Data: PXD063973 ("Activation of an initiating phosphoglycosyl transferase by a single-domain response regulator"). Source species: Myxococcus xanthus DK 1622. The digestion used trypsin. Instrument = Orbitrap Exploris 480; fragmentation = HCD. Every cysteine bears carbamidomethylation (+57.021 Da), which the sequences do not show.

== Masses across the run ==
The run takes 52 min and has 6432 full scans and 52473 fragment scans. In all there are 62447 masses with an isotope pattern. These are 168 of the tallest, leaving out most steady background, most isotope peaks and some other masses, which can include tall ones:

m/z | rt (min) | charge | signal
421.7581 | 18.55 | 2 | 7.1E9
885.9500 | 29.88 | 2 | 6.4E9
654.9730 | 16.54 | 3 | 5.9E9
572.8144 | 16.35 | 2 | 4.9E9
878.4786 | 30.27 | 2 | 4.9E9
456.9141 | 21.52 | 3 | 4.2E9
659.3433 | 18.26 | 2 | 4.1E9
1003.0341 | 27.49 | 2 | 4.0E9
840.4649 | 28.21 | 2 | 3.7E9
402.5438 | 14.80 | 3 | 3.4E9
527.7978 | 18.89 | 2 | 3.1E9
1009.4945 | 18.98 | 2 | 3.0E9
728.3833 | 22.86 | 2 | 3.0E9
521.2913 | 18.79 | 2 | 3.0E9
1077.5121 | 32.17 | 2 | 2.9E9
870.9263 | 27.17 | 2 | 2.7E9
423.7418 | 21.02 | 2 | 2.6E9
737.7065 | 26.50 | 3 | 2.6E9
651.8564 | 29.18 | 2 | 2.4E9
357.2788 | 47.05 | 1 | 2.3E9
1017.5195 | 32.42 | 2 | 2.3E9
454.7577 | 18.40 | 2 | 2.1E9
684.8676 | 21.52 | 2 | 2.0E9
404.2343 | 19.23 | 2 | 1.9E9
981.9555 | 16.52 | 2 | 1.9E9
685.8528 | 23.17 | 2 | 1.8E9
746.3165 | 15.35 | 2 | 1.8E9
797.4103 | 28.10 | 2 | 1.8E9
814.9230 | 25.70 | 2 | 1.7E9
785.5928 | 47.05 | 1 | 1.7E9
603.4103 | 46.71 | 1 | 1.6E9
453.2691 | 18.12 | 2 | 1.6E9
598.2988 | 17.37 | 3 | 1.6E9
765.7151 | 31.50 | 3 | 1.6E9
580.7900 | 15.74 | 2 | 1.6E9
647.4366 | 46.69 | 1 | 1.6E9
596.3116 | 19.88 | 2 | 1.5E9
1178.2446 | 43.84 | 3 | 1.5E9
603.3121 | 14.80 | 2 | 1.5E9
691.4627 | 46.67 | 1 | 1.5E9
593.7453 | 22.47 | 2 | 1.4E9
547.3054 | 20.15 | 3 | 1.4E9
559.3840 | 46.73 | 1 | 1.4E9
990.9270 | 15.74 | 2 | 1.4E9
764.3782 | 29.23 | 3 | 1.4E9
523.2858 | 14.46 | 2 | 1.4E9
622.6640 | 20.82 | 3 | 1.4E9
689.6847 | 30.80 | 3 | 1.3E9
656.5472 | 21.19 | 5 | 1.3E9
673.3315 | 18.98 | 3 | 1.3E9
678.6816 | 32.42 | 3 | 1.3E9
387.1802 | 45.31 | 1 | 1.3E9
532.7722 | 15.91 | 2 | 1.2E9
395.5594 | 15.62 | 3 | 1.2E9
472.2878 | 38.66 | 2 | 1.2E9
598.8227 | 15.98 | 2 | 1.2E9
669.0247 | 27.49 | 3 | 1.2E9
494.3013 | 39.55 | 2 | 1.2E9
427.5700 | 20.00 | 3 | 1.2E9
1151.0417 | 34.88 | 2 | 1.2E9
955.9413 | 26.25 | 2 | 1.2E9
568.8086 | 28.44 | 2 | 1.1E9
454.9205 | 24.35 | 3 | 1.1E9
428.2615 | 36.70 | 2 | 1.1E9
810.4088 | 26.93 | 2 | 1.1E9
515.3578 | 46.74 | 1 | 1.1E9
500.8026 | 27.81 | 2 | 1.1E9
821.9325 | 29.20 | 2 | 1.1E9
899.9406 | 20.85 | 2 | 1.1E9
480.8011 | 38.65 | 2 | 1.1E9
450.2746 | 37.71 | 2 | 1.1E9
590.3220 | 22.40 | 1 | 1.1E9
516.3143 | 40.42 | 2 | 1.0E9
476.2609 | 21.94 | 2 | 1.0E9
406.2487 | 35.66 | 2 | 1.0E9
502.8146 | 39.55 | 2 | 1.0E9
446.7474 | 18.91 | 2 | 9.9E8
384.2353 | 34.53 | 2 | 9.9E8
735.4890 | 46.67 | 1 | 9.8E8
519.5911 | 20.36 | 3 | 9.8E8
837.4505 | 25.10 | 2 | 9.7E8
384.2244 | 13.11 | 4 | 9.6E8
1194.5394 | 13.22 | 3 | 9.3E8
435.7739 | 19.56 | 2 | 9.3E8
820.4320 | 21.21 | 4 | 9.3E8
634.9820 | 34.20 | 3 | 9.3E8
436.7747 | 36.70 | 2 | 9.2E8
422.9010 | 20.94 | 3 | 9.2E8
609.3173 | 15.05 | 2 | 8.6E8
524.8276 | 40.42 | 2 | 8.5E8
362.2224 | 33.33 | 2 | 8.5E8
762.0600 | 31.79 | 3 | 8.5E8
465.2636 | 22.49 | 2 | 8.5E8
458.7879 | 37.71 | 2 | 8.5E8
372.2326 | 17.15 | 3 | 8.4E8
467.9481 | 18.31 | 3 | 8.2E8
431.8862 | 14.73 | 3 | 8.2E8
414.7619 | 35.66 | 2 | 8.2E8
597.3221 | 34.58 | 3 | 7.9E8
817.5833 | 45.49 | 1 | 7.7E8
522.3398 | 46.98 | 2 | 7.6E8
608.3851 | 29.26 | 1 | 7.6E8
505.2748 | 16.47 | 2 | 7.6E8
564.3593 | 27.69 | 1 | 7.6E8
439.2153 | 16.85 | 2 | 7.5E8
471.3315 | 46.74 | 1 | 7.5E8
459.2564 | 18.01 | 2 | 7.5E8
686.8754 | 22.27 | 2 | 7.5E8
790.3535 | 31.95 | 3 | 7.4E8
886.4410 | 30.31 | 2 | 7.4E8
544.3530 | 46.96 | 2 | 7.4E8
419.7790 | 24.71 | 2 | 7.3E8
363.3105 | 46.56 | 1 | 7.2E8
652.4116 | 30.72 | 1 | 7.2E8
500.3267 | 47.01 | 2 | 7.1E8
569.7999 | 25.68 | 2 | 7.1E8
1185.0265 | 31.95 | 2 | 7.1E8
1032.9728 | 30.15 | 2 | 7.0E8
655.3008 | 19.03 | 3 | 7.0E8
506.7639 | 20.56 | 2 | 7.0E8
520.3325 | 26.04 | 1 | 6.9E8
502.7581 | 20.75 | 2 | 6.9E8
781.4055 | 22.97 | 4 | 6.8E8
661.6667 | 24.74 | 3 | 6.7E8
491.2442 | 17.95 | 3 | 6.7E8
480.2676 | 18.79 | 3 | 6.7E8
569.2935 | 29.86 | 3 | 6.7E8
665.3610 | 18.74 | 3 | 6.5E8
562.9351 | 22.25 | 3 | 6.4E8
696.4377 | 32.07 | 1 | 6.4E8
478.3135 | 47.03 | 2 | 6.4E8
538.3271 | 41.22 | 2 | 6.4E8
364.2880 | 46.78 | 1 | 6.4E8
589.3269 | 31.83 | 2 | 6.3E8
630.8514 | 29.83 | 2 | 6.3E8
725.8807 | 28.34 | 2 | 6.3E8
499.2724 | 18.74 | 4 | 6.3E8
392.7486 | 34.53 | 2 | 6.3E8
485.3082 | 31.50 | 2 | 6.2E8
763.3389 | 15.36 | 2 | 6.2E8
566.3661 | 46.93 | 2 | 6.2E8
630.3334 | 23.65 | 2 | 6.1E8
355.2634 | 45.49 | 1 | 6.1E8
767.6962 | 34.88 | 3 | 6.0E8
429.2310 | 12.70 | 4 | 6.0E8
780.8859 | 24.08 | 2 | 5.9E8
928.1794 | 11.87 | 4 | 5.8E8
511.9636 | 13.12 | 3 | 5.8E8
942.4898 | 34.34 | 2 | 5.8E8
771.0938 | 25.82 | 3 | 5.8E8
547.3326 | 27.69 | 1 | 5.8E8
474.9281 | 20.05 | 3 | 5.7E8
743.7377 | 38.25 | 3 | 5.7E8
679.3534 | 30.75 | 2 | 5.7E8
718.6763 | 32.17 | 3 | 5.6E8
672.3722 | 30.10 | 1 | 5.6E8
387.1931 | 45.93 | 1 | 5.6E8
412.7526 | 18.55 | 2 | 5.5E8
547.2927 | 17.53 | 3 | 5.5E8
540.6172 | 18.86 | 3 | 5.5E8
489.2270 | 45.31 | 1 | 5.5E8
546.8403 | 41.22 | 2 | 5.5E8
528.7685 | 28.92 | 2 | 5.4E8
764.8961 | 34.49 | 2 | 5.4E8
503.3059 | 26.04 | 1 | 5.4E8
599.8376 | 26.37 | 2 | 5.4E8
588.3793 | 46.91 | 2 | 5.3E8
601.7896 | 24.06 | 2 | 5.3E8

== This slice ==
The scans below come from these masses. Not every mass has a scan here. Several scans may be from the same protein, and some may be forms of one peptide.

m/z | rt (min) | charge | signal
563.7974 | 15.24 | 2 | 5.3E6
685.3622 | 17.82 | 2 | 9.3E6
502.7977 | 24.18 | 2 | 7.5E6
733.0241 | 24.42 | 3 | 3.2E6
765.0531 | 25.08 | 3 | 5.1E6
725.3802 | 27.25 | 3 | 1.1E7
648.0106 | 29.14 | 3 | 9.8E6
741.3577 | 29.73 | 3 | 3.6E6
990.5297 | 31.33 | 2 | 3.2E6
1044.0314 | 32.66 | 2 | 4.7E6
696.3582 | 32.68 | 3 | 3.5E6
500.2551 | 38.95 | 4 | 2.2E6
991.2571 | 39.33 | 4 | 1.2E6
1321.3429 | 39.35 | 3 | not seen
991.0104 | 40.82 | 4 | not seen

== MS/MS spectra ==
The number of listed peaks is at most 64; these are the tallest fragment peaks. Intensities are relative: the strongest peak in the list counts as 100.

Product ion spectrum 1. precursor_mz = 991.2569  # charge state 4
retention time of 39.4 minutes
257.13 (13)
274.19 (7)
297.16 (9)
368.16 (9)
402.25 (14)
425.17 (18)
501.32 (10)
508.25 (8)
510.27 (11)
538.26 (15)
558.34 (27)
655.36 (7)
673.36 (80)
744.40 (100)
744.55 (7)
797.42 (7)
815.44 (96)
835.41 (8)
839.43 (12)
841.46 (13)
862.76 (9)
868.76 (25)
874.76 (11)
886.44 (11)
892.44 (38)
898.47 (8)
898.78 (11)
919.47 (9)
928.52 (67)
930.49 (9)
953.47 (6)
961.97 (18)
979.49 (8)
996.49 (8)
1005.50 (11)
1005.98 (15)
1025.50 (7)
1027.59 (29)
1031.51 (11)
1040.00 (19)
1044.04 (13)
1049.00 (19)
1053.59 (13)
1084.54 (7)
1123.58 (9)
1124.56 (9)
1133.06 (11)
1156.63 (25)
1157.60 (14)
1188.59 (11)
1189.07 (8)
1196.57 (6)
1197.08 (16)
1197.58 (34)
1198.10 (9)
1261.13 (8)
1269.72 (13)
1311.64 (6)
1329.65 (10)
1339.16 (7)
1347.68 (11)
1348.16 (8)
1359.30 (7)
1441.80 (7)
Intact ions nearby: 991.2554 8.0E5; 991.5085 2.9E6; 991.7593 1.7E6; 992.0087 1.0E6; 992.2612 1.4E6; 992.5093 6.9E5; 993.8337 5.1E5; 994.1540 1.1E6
Explained peaks: 257.13 b2 | 274.19 y2 | 297.16 internal-PAQ | 368.16 b3-NH3 | 402.25 y3 | 425.17 b4-NH3 | 501.32 y4 | 538.26 b5-NH3 | 558.34 y5 | 673.36 y6 | 744.40 y7 | 815.44 y8 | 919.47 b9-H2O | 928.52 y9 | 953.47 b18-NH3^2+ | 961.97 b18^2+ | 996.49 b19-H2O^2+ | 1005.50 b19^2+ | 1027.59 y10 | 1040.00 b20-H2O^2+ | 1049.00 b20^2+ | 1084.54 b10 | 1124.56 b22-NH3^2+ | 1133.06 b22^2+ | 1156.63 y11 | 1197.08 b23^2+ | 1197.58 b23^2+ M+1 | 1261.13 b24^2+ | 1269.72 y12 | 1311.64 b25^2+ | 1441.80 y14
Leading candidate: QQQGIDGPLFLGMDTHALSSPAQQTALEVLAAN[Deamidated]GVQVR
Posterior probability: 0.99
Other candidates: none

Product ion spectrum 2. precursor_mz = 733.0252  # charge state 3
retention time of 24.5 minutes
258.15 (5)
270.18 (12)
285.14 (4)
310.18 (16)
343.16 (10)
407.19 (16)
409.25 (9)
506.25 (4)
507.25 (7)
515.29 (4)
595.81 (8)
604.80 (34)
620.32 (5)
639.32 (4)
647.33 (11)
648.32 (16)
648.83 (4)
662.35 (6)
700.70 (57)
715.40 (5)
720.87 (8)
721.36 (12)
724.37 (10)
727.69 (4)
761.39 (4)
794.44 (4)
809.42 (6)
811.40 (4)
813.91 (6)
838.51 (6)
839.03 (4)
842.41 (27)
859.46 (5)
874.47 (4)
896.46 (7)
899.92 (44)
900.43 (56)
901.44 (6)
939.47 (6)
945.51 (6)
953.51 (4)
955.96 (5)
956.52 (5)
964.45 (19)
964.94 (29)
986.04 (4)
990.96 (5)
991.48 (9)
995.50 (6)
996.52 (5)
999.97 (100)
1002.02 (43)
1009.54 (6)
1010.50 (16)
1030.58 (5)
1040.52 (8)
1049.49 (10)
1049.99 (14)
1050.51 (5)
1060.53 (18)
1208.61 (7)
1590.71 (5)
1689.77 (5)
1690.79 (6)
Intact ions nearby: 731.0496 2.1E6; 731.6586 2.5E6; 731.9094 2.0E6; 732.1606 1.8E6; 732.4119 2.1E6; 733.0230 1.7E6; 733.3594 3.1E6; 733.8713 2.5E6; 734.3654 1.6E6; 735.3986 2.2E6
Explained peaks: 270.18 b3 | 310.18 y2 | 409.25 y3 | 507.25 y4-NH3 | 647.33 y12^2+ | 720.87 y13^2+ | 811.40 y7 | 813.91 y14^2+ | 842.41 y15^2+ | 899.92 y16^2+ | 900.43 y16^2+ M+1 | 964.45 y17^2+ | 964.94 y17^2+ M+1 | 990.96 y18-H2O^2+ | 999.97 y18^2+ | 1049.49 y19^2+ | 1049.99 y19^2+ M+1
Leading candidate: VVAEN[Deamidated]GWFAARPSGTEDVYK
Posterior probability: 0.99
Other candidates: none

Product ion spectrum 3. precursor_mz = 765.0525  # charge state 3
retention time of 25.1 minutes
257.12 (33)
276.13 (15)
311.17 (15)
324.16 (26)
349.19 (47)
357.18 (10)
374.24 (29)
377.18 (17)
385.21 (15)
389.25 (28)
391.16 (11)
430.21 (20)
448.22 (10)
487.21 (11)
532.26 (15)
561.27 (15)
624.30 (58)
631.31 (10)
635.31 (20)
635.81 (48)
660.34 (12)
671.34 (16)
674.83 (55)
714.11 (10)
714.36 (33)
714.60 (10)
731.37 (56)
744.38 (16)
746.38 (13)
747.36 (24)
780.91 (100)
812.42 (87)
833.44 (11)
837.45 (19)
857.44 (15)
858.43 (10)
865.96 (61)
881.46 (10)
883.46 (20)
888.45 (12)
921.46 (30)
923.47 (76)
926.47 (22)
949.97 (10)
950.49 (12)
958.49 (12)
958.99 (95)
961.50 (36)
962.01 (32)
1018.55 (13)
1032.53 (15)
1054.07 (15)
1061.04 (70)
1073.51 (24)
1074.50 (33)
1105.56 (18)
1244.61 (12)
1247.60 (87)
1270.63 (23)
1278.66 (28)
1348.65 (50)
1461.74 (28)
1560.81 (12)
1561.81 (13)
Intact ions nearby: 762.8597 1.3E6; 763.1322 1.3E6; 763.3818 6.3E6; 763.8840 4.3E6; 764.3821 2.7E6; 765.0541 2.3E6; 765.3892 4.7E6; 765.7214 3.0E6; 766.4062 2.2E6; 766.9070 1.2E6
Explained peaks: 276.13 internal-AGF | 324.16 internal-PPE | 349.19 a4 | 357.18 internal-ADGI | 374.24 y4 | 377.18 b4 | 385.21 internal-DGIV | 391.16 internal-GFAD | 430.21 b5-H2O | 448.22 b5 | 532.26 y10^2+ | 624.30 y12^2+ | 674.83 y13^2+ | 731.37 y14^2+ | 780.91 y15^2+ | 812.42 y8 | 837.45 y16^2+ | 857.44 y17-NH3^2+ | 865.96 y17^2+ | 923.47 y18^2+ | 926.47 y9 | 950.49 y19-NH3^2+ | 958.99 y19^2+ | 1032.53 y20^2+ | 1061.04 y21^2+ | 1247.60 y12 | 1348.65 y13 | 1461.74 y14 | 1560.81 y15 | 1561.81 y15 M+1
Leading candidate: TAGFADGIVITPSHNPPEDGGIK
Posterior probability: 0.99
Other candidates: none

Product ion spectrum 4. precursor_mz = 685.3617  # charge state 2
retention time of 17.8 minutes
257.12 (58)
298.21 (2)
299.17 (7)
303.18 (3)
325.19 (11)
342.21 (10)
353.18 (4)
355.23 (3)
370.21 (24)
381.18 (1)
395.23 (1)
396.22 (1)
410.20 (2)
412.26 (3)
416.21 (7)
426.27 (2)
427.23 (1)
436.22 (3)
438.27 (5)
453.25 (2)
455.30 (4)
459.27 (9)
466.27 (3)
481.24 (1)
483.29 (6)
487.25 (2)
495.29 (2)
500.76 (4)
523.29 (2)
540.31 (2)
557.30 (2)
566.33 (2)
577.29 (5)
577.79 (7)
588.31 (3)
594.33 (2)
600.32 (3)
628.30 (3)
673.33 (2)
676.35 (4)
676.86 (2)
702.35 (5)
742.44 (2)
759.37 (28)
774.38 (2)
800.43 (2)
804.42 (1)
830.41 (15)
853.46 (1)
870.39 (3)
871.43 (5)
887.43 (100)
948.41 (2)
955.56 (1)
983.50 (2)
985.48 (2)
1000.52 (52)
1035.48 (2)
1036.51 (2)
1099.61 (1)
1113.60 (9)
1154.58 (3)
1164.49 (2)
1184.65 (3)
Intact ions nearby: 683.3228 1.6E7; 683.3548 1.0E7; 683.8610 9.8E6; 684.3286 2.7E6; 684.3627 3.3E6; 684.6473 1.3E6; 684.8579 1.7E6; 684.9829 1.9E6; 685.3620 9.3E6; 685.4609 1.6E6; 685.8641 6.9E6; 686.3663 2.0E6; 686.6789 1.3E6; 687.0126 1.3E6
Explained peaks: 257.12 b3 | 298.21 internal-ALL | 299.17 internal-NAL | 303.18 y2 | 342.21 a4 | 353.18 b4-NH3 | 355.23 internal-ALLG | 370.21 b4 | 412.26 internal-NALL | 455.30 a5 | 459.27 y4 | 466.27 b5-NH3 | 483.29 b5 | 500.76 y10^2+ | 523.29 b6-NH3 | 540.31 b6 | 588.31 y5 | 594.33 b7-NH3 | 702.35 y6 | 759.37 y7 | 830.41 y8 | 887.43 y9 | 983.50 y10-NH3 | 1000.52 y10 | 1113.60 y11 | 1184.65 y12
Leading candidate: ANALLGAGNEGVQR
Posterior probability: 0.98
Other candidates: none
Likely also present: QLTSHPDADSEPTWAPDGK, charge 3, m/z 684.65; its peaks: 416.21 y4 | 487.25 y5 | 673.33 y6 | 774.38 y7 | 871.43 y8

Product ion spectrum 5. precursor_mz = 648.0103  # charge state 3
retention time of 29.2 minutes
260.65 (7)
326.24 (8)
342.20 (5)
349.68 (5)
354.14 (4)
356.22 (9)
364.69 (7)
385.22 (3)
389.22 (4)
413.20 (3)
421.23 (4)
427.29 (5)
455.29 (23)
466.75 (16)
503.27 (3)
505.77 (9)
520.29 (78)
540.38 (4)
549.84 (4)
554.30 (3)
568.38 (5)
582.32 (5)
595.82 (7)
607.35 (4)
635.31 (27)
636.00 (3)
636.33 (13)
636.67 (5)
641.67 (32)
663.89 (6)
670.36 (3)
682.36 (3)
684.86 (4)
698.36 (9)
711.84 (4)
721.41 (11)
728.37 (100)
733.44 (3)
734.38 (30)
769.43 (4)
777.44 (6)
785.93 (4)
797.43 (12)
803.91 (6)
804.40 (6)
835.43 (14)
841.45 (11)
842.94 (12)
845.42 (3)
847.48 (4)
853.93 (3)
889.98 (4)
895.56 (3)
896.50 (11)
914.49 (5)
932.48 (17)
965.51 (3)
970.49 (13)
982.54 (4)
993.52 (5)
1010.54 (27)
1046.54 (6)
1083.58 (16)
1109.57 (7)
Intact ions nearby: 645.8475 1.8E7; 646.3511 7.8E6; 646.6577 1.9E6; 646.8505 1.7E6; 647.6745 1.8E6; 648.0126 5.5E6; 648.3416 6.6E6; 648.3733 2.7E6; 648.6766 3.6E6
Explained peaks: 260.65 y4^2+ | 349.68 b6^2+ | 413.20 internal-PTVD | 466.75 y8^2+ | 503.27 y4-NH3 | 505.77 b9^2+ | 520.29 y4 | 554.30 b10^2+ | 595.82 b11-H2O^2+ | 635.31 y5 | 670.36 a6 | 682.36 y12-H2O^2+ | 698.36 b6 | 734.38 y6 | 769.43 a7 | 797.43 b7 | 835.43 y7 | 889.98 y16^2+ | 896.50 b8 | 932.48 y8 | 993.52 b9-NH3 | 1010.54 b9 | 1046.54 y9
Leading candidate: YGLNLHVVNPTVDPTFR
Posterior probability: 0.99
Other candidates: none
Likely also present: LVLEIPGGVAGDR, charge 2, m/z 648.37; its peaks: 326.24 b3 | 455.29 b4 | 728.37 y8 | 841.45 y9 | 970.49 y10 | 1083.58 y11

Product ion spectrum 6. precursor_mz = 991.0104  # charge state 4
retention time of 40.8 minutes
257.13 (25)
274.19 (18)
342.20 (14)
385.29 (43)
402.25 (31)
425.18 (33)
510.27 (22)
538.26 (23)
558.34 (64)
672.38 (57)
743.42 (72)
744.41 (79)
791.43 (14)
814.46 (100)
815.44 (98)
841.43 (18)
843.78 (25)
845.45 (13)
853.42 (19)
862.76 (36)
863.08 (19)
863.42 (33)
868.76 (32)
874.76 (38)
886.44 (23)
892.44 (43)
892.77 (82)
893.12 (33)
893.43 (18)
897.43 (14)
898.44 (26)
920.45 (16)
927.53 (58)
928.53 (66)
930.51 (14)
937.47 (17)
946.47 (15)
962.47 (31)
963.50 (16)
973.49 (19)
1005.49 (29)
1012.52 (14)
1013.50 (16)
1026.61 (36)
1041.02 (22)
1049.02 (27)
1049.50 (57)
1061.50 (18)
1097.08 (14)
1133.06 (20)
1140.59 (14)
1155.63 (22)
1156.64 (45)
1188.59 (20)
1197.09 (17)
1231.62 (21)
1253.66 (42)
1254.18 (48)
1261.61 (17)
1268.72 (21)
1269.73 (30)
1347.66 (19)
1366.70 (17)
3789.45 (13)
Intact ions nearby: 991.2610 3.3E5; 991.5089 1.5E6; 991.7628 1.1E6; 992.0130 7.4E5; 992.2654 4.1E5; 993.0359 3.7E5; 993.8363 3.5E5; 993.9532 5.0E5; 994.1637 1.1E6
Against scan 1, the neutral mass is about 0.99 Da lighter. The peaks in common include that scan's b2, b19^2+, b20^2+, b22^2+, b23^2+, y2, y3 and y5. Shifted by that mass: scan 1's y6 to 672.38, y7 to 743.42, y8 to 814.46, y9 to 927.53, y10 to 1026.61.
Explained peaks: 257.13 b2 | 274.19 y2 | 342.20 internal-LEV | 402.25 y3 | 425.18 b4-NH3 | 538.26 b5-NH3 | 558.34 y5 | 672.38 y6 | 743.42 y7 | 814.46 y8 | 920.45 b9-NH3 | 927.53 y9 | 928.53 y9 M+1 | 937.47 b9 | 1005.49 b19^2+ | 1026.61 y10 | 1049.02 b20^2+ | 1133.06 b22^2+ | 1155.63 y11 | 1197.09 b23^2+ | 1268.72 y12 | 1269.73 y12 M+1
Leading candidate: QQQGIDGPLFLGMDTHALSSPAQQTALEVLAANGVQVR
Posterior probability: 0.90
Other candidates: none

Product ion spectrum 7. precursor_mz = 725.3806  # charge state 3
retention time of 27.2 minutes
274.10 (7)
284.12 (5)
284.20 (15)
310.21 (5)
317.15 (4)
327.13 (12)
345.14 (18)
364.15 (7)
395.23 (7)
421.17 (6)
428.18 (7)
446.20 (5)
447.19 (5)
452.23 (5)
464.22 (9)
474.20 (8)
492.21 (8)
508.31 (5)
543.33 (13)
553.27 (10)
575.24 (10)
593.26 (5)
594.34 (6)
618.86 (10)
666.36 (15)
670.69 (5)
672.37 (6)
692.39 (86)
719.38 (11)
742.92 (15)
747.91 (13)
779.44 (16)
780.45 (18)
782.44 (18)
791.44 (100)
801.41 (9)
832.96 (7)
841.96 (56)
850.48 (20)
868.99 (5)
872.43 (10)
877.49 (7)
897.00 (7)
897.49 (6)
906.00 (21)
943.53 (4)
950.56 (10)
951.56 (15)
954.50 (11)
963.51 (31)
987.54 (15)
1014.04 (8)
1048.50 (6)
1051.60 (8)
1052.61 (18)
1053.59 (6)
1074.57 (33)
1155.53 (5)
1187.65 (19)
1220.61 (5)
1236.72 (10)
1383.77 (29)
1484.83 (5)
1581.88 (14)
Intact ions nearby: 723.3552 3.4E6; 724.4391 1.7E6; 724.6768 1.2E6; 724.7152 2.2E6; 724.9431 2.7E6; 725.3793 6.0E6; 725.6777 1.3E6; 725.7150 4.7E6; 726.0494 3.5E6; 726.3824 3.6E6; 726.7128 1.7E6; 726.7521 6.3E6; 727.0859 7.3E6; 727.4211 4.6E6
Explained peaks: 274.10 internal-TDG | 310.21 internal-PVI | 345.14 internal-TDGA | 364.15 b3 | 395.23 internal-PTPV | 421.17 b4 | 452.23 y3 | 464.22 a5 | 474.20 b5-H2O | 492.21 b5 | 508.31 internal-PTPVI | 553.27 y4 | 575.24 b6-H2O | 593.26 b6 | 666.36 y5 | 692.39 y12^2+ | 719.38 p-H2O^3+ | 742.92 y13^2+ | 779.44 y6 | 782.44 y14-H2O^2+ | 791.44 y14^2+ | 832.96 y15-H2O^2+ | 841.96 y15^2+ | 850.48 y7 | 877.49 y16^2+ | 897.49 y17-NH3^2+ | 906.00 y17^2+ | 954.50 y18-H2O^2+ | 963.51 y18^2+ | 987.54 y8 | 1014.04 y19^2+ | 1074.57 y9 | 1187.65 y10 | 1383.77 y12 | 1484.83 y13 | 1581.88 y14
Leading candidate: FTDGATPTPVISHAILTYNR
Posterior probability: 0.99
Other candidates: none

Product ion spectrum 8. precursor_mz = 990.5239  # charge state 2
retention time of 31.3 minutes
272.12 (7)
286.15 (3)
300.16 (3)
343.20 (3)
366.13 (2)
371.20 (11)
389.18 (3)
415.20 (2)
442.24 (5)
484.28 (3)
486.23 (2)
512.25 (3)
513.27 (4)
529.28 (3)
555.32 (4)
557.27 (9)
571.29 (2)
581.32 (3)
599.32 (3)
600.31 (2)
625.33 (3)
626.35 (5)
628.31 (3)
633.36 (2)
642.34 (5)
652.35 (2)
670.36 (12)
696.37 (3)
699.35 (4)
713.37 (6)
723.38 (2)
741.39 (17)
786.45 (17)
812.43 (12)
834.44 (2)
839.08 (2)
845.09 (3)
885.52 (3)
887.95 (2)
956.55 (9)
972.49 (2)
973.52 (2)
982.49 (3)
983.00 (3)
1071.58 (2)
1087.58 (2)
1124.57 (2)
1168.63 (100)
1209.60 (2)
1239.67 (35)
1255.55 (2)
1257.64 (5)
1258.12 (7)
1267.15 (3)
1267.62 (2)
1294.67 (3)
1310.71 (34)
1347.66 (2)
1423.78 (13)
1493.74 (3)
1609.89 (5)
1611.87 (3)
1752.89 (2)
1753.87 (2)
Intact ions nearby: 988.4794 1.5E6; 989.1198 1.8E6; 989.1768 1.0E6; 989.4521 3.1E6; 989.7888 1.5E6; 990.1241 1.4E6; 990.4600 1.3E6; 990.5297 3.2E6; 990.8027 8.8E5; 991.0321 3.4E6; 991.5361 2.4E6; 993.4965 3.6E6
Explained peaks: 272.12 b3 | 286.15 internal-VW | 343.20 a4 | 371.20 b4 | 415.20 internal-EVW | 486.23 internal-AEVW | 529.28 a5 | 557.27 b5 | 652.35 b6-H2O | 670.36 b6 | 723.38 b7-H2O | 741.39 b7 | 786.45 y8 | 812.43 b8 | 885.52 y9 | 956.55 y10 | 1071.58 y11 | 1168.63 y12 | 1239.67 y13 | 1310.71 y14 | 1423.78 y15
Leading candidate: AAEVWLAAPDAVPAATTVAR
Posterior probability: 0.90
Other candidates: none

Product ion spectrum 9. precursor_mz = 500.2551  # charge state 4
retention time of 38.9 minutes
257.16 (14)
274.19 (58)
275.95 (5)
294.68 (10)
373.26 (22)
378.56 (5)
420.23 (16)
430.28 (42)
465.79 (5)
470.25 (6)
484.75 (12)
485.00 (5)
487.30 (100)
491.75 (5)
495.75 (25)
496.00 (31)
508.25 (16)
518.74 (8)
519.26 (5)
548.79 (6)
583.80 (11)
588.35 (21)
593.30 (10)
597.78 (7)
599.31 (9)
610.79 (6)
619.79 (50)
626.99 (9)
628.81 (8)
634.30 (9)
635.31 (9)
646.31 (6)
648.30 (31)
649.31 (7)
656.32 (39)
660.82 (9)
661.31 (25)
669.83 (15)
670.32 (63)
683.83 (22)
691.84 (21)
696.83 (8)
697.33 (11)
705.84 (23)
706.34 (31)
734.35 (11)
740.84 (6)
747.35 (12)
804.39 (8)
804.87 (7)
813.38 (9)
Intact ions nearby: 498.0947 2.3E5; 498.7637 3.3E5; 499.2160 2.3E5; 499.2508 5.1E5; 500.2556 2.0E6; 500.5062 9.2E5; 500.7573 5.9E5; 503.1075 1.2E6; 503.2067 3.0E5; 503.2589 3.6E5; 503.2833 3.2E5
Explained peaks: none made
Leading candidate: unassigned

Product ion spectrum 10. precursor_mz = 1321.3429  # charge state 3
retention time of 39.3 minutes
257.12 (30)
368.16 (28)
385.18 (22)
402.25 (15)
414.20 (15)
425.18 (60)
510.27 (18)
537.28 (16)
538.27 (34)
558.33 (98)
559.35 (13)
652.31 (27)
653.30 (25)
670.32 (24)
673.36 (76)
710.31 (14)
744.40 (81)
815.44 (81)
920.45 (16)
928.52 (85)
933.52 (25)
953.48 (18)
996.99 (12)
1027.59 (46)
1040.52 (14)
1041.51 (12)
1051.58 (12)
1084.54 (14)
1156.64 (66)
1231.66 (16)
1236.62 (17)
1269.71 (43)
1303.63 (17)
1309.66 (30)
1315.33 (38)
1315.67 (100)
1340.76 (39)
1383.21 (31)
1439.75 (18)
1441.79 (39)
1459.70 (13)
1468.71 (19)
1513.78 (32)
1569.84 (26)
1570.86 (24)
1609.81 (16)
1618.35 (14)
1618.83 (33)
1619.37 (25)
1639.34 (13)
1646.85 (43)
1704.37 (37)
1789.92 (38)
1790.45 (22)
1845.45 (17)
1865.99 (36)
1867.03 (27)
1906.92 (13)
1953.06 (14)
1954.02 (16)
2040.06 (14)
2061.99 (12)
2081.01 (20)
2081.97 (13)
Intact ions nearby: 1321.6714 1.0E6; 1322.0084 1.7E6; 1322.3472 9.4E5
Same neutral mass as scan 1, in a different charge state and at about the same time. The peaks in common include scan 1's y6, y7, y8, y9, y10, y11, y12 and y14.
Explained peaks: 257.12 b2 | 368.16 b3-NH3 | 385.18 b3 | 402.25 y3 | 414.20 internal-QGID | 425.18 b4-NH3 | 537.28 b5-H2O | 538.27 b5-NH3 | 558.33 y5 | 652.31 b6-H2O | 653.30 b6-NH3 | 670.32 b6 | 673.36 y6 | 710.31 b7-NH3 | 744.40 y7 | 815.44 y8 | 920.45 b9-NH3 | 928.52 y9 | 933.52 y18^2+ | 996.99 b19-NH3^2+ | 1027.59 y10 | 1084.54 b10 | 1156.64 y11 | 1231.66 y24^2+ | 1236.62 b12-H2O | 1269.71 y12 | 1315.33 p-H2O^3+ | 1315.67 p-NH3^3+ | 1340.76 y13 | 1383.21 y27^2+ | 1439.75 y28^2+ | 1441.79 y14 | 1459.70 b28-NH3^2+ | 1569.84 y15 | 1609.81 b31^2+ | 1618.35 y31^2+ | 1646.85 y32^2+ | 1704.37 y33^2+ | 1865.99 y18 | 1953.06 y19 | 2040.06 y20
Leading candidate: QQQGIDGPLFLGMDTHALSSPAQQTALEVLAAN[Deamidated]GVQVR
Posterior probability: 0.99
Other candidates: none

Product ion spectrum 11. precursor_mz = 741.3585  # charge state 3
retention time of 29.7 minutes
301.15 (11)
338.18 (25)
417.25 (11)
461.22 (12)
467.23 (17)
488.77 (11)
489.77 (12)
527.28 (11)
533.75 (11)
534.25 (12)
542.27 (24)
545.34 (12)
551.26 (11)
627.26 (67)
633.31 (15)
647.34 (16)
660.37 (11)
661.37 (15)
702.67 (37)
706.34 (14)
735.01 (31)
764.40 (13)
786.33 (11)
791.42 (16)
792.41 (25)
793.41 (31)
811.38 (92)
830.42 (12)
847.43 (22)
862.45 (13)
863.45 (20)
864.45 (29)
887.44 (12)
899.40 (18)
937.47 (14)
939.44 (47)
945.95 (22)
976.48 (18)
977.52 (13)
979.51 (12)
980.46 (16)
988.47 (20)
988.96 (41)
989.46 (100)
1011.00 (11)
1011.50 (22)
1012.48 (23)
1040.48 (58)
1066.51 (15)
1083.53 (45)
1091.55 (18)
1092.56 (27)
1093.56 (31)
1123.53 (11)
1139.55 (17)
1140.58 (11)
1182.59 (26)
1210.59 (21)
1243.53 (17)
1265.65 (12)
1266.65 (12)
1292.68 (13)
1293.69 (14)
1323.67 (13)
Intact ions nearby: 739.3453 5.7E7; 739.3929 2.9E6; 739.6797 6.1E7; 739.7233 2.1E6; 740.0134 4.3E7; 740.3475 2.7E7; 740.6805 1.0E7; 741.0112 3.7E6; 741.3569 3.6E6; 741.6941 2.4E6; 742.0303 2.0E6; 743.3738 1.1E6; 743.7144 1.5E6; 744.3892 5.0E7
Explained peaks: 301.15 internal-TQA | 338.18 y2 | 461.22 y7-H2O^2+ | 467.23 y3 | 533.75 b10-NH3^2+ | 534.25 b10-NH3^2+ M+1 | 542.27 b10^2+ | 627.26 y4 | 633.31 b12-H2O^2+ | 786.33 b7 | 811.38 y6 | 899.40 b8 | 937.47 y16^2+ | 939.44 y7 | 1011.00 y17^2+ | 1011.50 y17^2+ M+1 | 1012.48 b9 | 1040.48 y8 | 1083.53 b10 | 1139.55 y9 | 1182.59 b11 | 1210.59 y10 | 1323.67 y11
Leading candidate: NSFNEGHILAVTQAICEYR
Posterior probability: 0.99
Other candidates: none

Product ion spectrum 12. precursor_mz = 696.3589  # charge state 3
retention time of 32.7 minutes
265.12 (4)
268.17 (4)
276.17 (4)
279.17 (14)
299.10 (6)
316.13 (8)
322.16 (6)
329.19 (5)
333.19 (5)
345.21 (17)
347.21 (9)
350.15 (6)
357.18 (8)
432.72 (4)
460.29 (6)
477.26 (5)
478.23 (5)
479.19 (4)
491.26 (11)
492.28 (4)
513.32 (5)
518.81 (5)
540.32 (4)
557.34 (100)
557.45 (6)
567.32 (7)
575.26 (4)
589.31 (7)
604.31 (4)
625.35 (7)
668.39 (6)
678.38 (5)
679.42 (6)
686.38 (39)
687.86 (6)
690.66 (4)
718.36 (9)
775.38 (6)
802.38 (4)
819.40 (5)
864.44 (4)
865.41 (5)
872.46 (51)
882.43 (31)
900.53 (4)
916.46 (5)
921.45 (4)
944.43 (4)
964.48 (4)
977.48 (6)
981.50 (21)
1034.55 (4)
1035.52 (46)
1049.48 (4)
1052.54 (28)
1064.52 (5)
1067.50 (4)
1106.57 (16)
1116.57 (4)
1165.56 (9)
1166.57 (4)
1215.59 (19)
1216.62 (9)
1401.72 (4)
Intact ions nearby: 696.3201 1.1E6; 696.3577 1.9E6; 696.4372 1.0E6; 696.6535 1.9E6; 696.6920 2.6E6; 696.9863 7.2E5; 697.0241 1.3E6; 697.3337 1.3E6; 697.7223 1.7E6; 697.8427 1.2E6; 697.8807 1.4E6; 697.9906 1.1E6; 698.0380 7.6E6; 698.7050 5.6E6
Explained peaks: 268.17 internal-PLG | 276.17 y2 | 279.17 y5^2+ | 316.13 internal-WE | 322.16 internal-YW-CO | 329.19 a4 | 347.21 y3 | 350.15 internal-YW | 357.18 b4 | 460.29 y4 | 479.19 internal-YWE | 540.32 y5-NH3 | 557.34 y5 | 567.32 b6 | 686.38 y6 | 865.41 b10-NH3 | 872.46 y7 | 882.43 b10 | 964.48 b11-NH3 | 981.50 b11 | 1035.52 y8 | 1052.54 b12 | 1106.57 y9 | 1215.59 b13
Leading candidate: IGADPLGGSNVAYWEPIATR
Posterior probability: 0.99
Other candidates: none

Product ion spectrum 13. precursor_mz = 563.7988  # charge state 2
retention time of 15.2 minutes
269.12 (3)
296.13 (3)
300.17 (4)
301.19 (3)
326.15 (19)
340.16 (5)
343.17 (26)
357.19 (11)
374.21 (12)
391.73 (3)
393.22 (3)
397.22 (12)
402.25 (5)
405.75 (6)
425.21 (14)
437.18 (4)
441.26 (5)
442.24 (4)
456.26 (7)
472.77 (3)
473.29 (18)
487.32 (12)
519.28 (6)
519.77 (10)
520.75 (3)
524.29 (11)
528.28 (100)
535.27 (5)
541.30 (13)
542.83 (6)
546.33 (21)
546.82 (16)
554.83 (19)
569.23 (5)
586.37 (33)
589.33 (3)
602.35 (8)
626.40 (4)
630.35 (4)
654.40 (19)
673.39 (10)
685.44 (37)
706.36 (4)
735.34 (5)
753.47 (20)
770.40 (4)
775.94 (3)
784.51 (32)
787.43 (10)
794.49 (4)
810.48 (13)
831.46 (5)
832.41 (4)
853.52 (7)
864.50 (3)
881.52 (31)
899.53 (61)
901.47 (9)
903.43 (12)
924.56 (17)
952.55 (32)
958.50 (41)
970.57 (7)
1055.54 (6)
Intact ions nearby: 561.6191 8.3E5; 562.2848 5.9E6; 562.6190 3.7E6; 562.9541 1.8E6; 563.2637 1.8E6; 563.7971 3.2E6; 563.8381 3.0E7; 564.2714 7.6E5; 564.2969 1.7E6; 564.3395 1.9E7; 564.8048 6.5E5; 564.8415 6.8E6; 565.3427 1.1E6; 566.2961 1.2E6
Explained peaks: 269.12 internal-PGN | 340.16 b4 | 437.18 b5-NH3 | 442.24 y9-H2O^2+ | 487.32 y5 | 528.28 y11^2+ | 569.23 internal-PGNNAD | 602.35 y6 | 673.39 y7 | 735.34 b8-H2O | 770.40 y8-NH3 | 787.43 y8 | 901.47 y9 | 958.50 y10
Leading candidate: APGNNADIGGLK
Posterior probability: 0.99
Other candidates: none
Likely also present: ARDVVIVGAAR, charge 2, m/z 563.84; its peaks: 343.17 b3 | 586.37 y6 | 654.40 b6 | 685.44 y7 | 784.51 y8 | 810.48 b8 | 881.52 b9 | 899.53 y9 | 952.55 b10

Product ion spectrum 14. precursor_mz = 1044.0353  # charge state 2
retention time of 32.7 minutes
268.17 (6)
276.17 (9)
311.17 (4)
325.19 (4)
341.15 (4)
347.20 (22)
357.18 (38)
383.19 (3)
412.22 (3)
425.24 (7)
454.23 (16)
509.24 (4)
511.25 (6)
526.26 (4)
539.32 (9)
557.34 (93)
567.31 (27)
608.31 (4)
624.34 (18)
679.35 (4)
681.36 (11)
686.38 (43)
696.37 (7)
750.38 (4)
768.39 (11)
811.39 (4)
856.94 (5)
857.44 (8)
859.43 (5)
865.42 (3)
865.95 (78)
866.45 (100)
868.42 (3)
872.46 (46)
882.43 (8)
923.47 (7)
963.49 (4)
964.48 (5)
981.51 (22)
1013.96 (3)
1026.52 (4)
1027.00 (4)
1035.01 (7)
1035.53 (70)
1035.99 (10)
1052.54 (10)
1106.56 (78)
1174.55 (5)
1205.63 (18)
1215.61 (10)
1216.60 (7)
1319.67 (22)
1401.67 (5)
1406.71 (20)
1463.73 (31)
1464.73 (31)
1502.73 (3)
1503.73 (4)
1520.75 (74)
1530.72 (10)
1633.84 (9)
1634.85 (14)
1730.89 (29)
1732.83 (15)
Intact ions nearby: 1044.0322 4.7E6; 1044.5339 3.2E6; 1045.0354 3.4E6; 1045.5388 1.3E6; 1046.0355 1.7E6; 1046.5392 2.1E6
The same neutral mass as scan 12, at another charge and at about the same time. Shared peaks include that scan's b13, y2, y3, y5, y6, y7, y8 and y9.
Explained peaks: 268.17 internal-PLG | 276.17 y2 | 325.19 internal-PLGG | 341.15 internal-GADP | 347.20 y3 | 357.18 b4 | 383.19 internal-DPLG | 412.22 internal-PLGGS | 454.23 b5 | 526.26 internal-WEPI | 539.32 a6 | 557.34 y5 | 567.31 b6 | 624.34 b7 | 681.36 b8 | 686.38 y6 | 750.38 b9-H2O | 768.39 b9 | 856.94 y16-H2O^2+ | 857.44 y16-NH3^2+ | 865.95 y16^2+ | 866.45 y16^2+ M+1 | 872.46 y7 | 882.43 b10 | 923.47 y17^2+ | 963.49 b11-H2O | 964.48 b11-NH3 | 981.51 b11 | 1035.53 y8 | 1052.54 b12 | 1106.56 y9 | 1205.63 y10 | 1215.61 b13 | 1319.67 y11 | 1401.67 b14 | 1406.71 y12 | 1463.73 y13 | 1464.73 y13 M+1 | 1502.73 y14-H2O | 1503.73 y14-NH3 | 1520.75 y14 | 1530.72 b15 | 1633.84 y15 | 1634.85 y15 M+1 | 1730.89 y16
Leading candidate: IGADPLGGSNVAYWEPIATR
Posterior probability: 0.99
Other candidates: none

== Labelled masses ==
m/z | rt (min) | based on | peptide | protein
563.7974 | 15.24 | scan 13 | APGNNADIGGLK | pgm
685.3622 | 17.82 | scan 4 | ANALLGAGNEGVQR | pgm
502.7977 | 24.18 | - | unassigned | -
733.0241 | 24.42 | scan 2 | VVAEN[Deamidated]GWFAARPSGTEDVYK | pgm
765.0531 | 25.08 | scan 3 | TAGFADGIVITPSHNPPEDGGIK | pgm
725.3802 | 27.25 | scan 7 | FTDGATPTPVISHAILTYNR | pgm
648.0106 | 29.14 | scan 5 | YGLNLHVVNPTVDPTFR | pgm
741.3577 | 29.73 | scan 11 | NSFNEGHILAVTQAICEYR | pgm
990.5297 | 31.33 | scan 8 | AAEVWLAAPDAVPAATTVAR | WGR domain protein (Q1D037)
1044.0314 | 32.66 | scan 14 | IGADPLGGSNVAYWEPIATR | pgm
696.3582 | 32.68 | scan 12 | IGADPLGGSNVAYWEPIATR | pgm
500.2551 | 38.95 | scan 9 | unassigned | -
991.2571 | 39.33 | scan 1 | QQQGIDGPLFLGMDTHALSSPAQQTALEVLAAN[Deamidated]GVQVR | pgm
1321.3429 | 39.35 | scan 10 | QQQGIDGPLFLGMDTHALSSPAQQTALEVLAAN[Deamidated]GVQVR | pgm
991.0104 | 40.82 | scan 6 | QQQGIDGPLFLGMDTHALSSPAQQTALEVLAANGVQVR | pgm

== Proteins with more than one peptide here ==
- Scans 1, 2, 3, 4, 5, 6, 7, 10, 11, 12, 13 and 14: 9 peptides of Phosphoglucomutase (pgm, Q1D2S8). These scans cover residues 53-129, 132-154, 175-188, 229-265 and 484-515 of its 545 residues.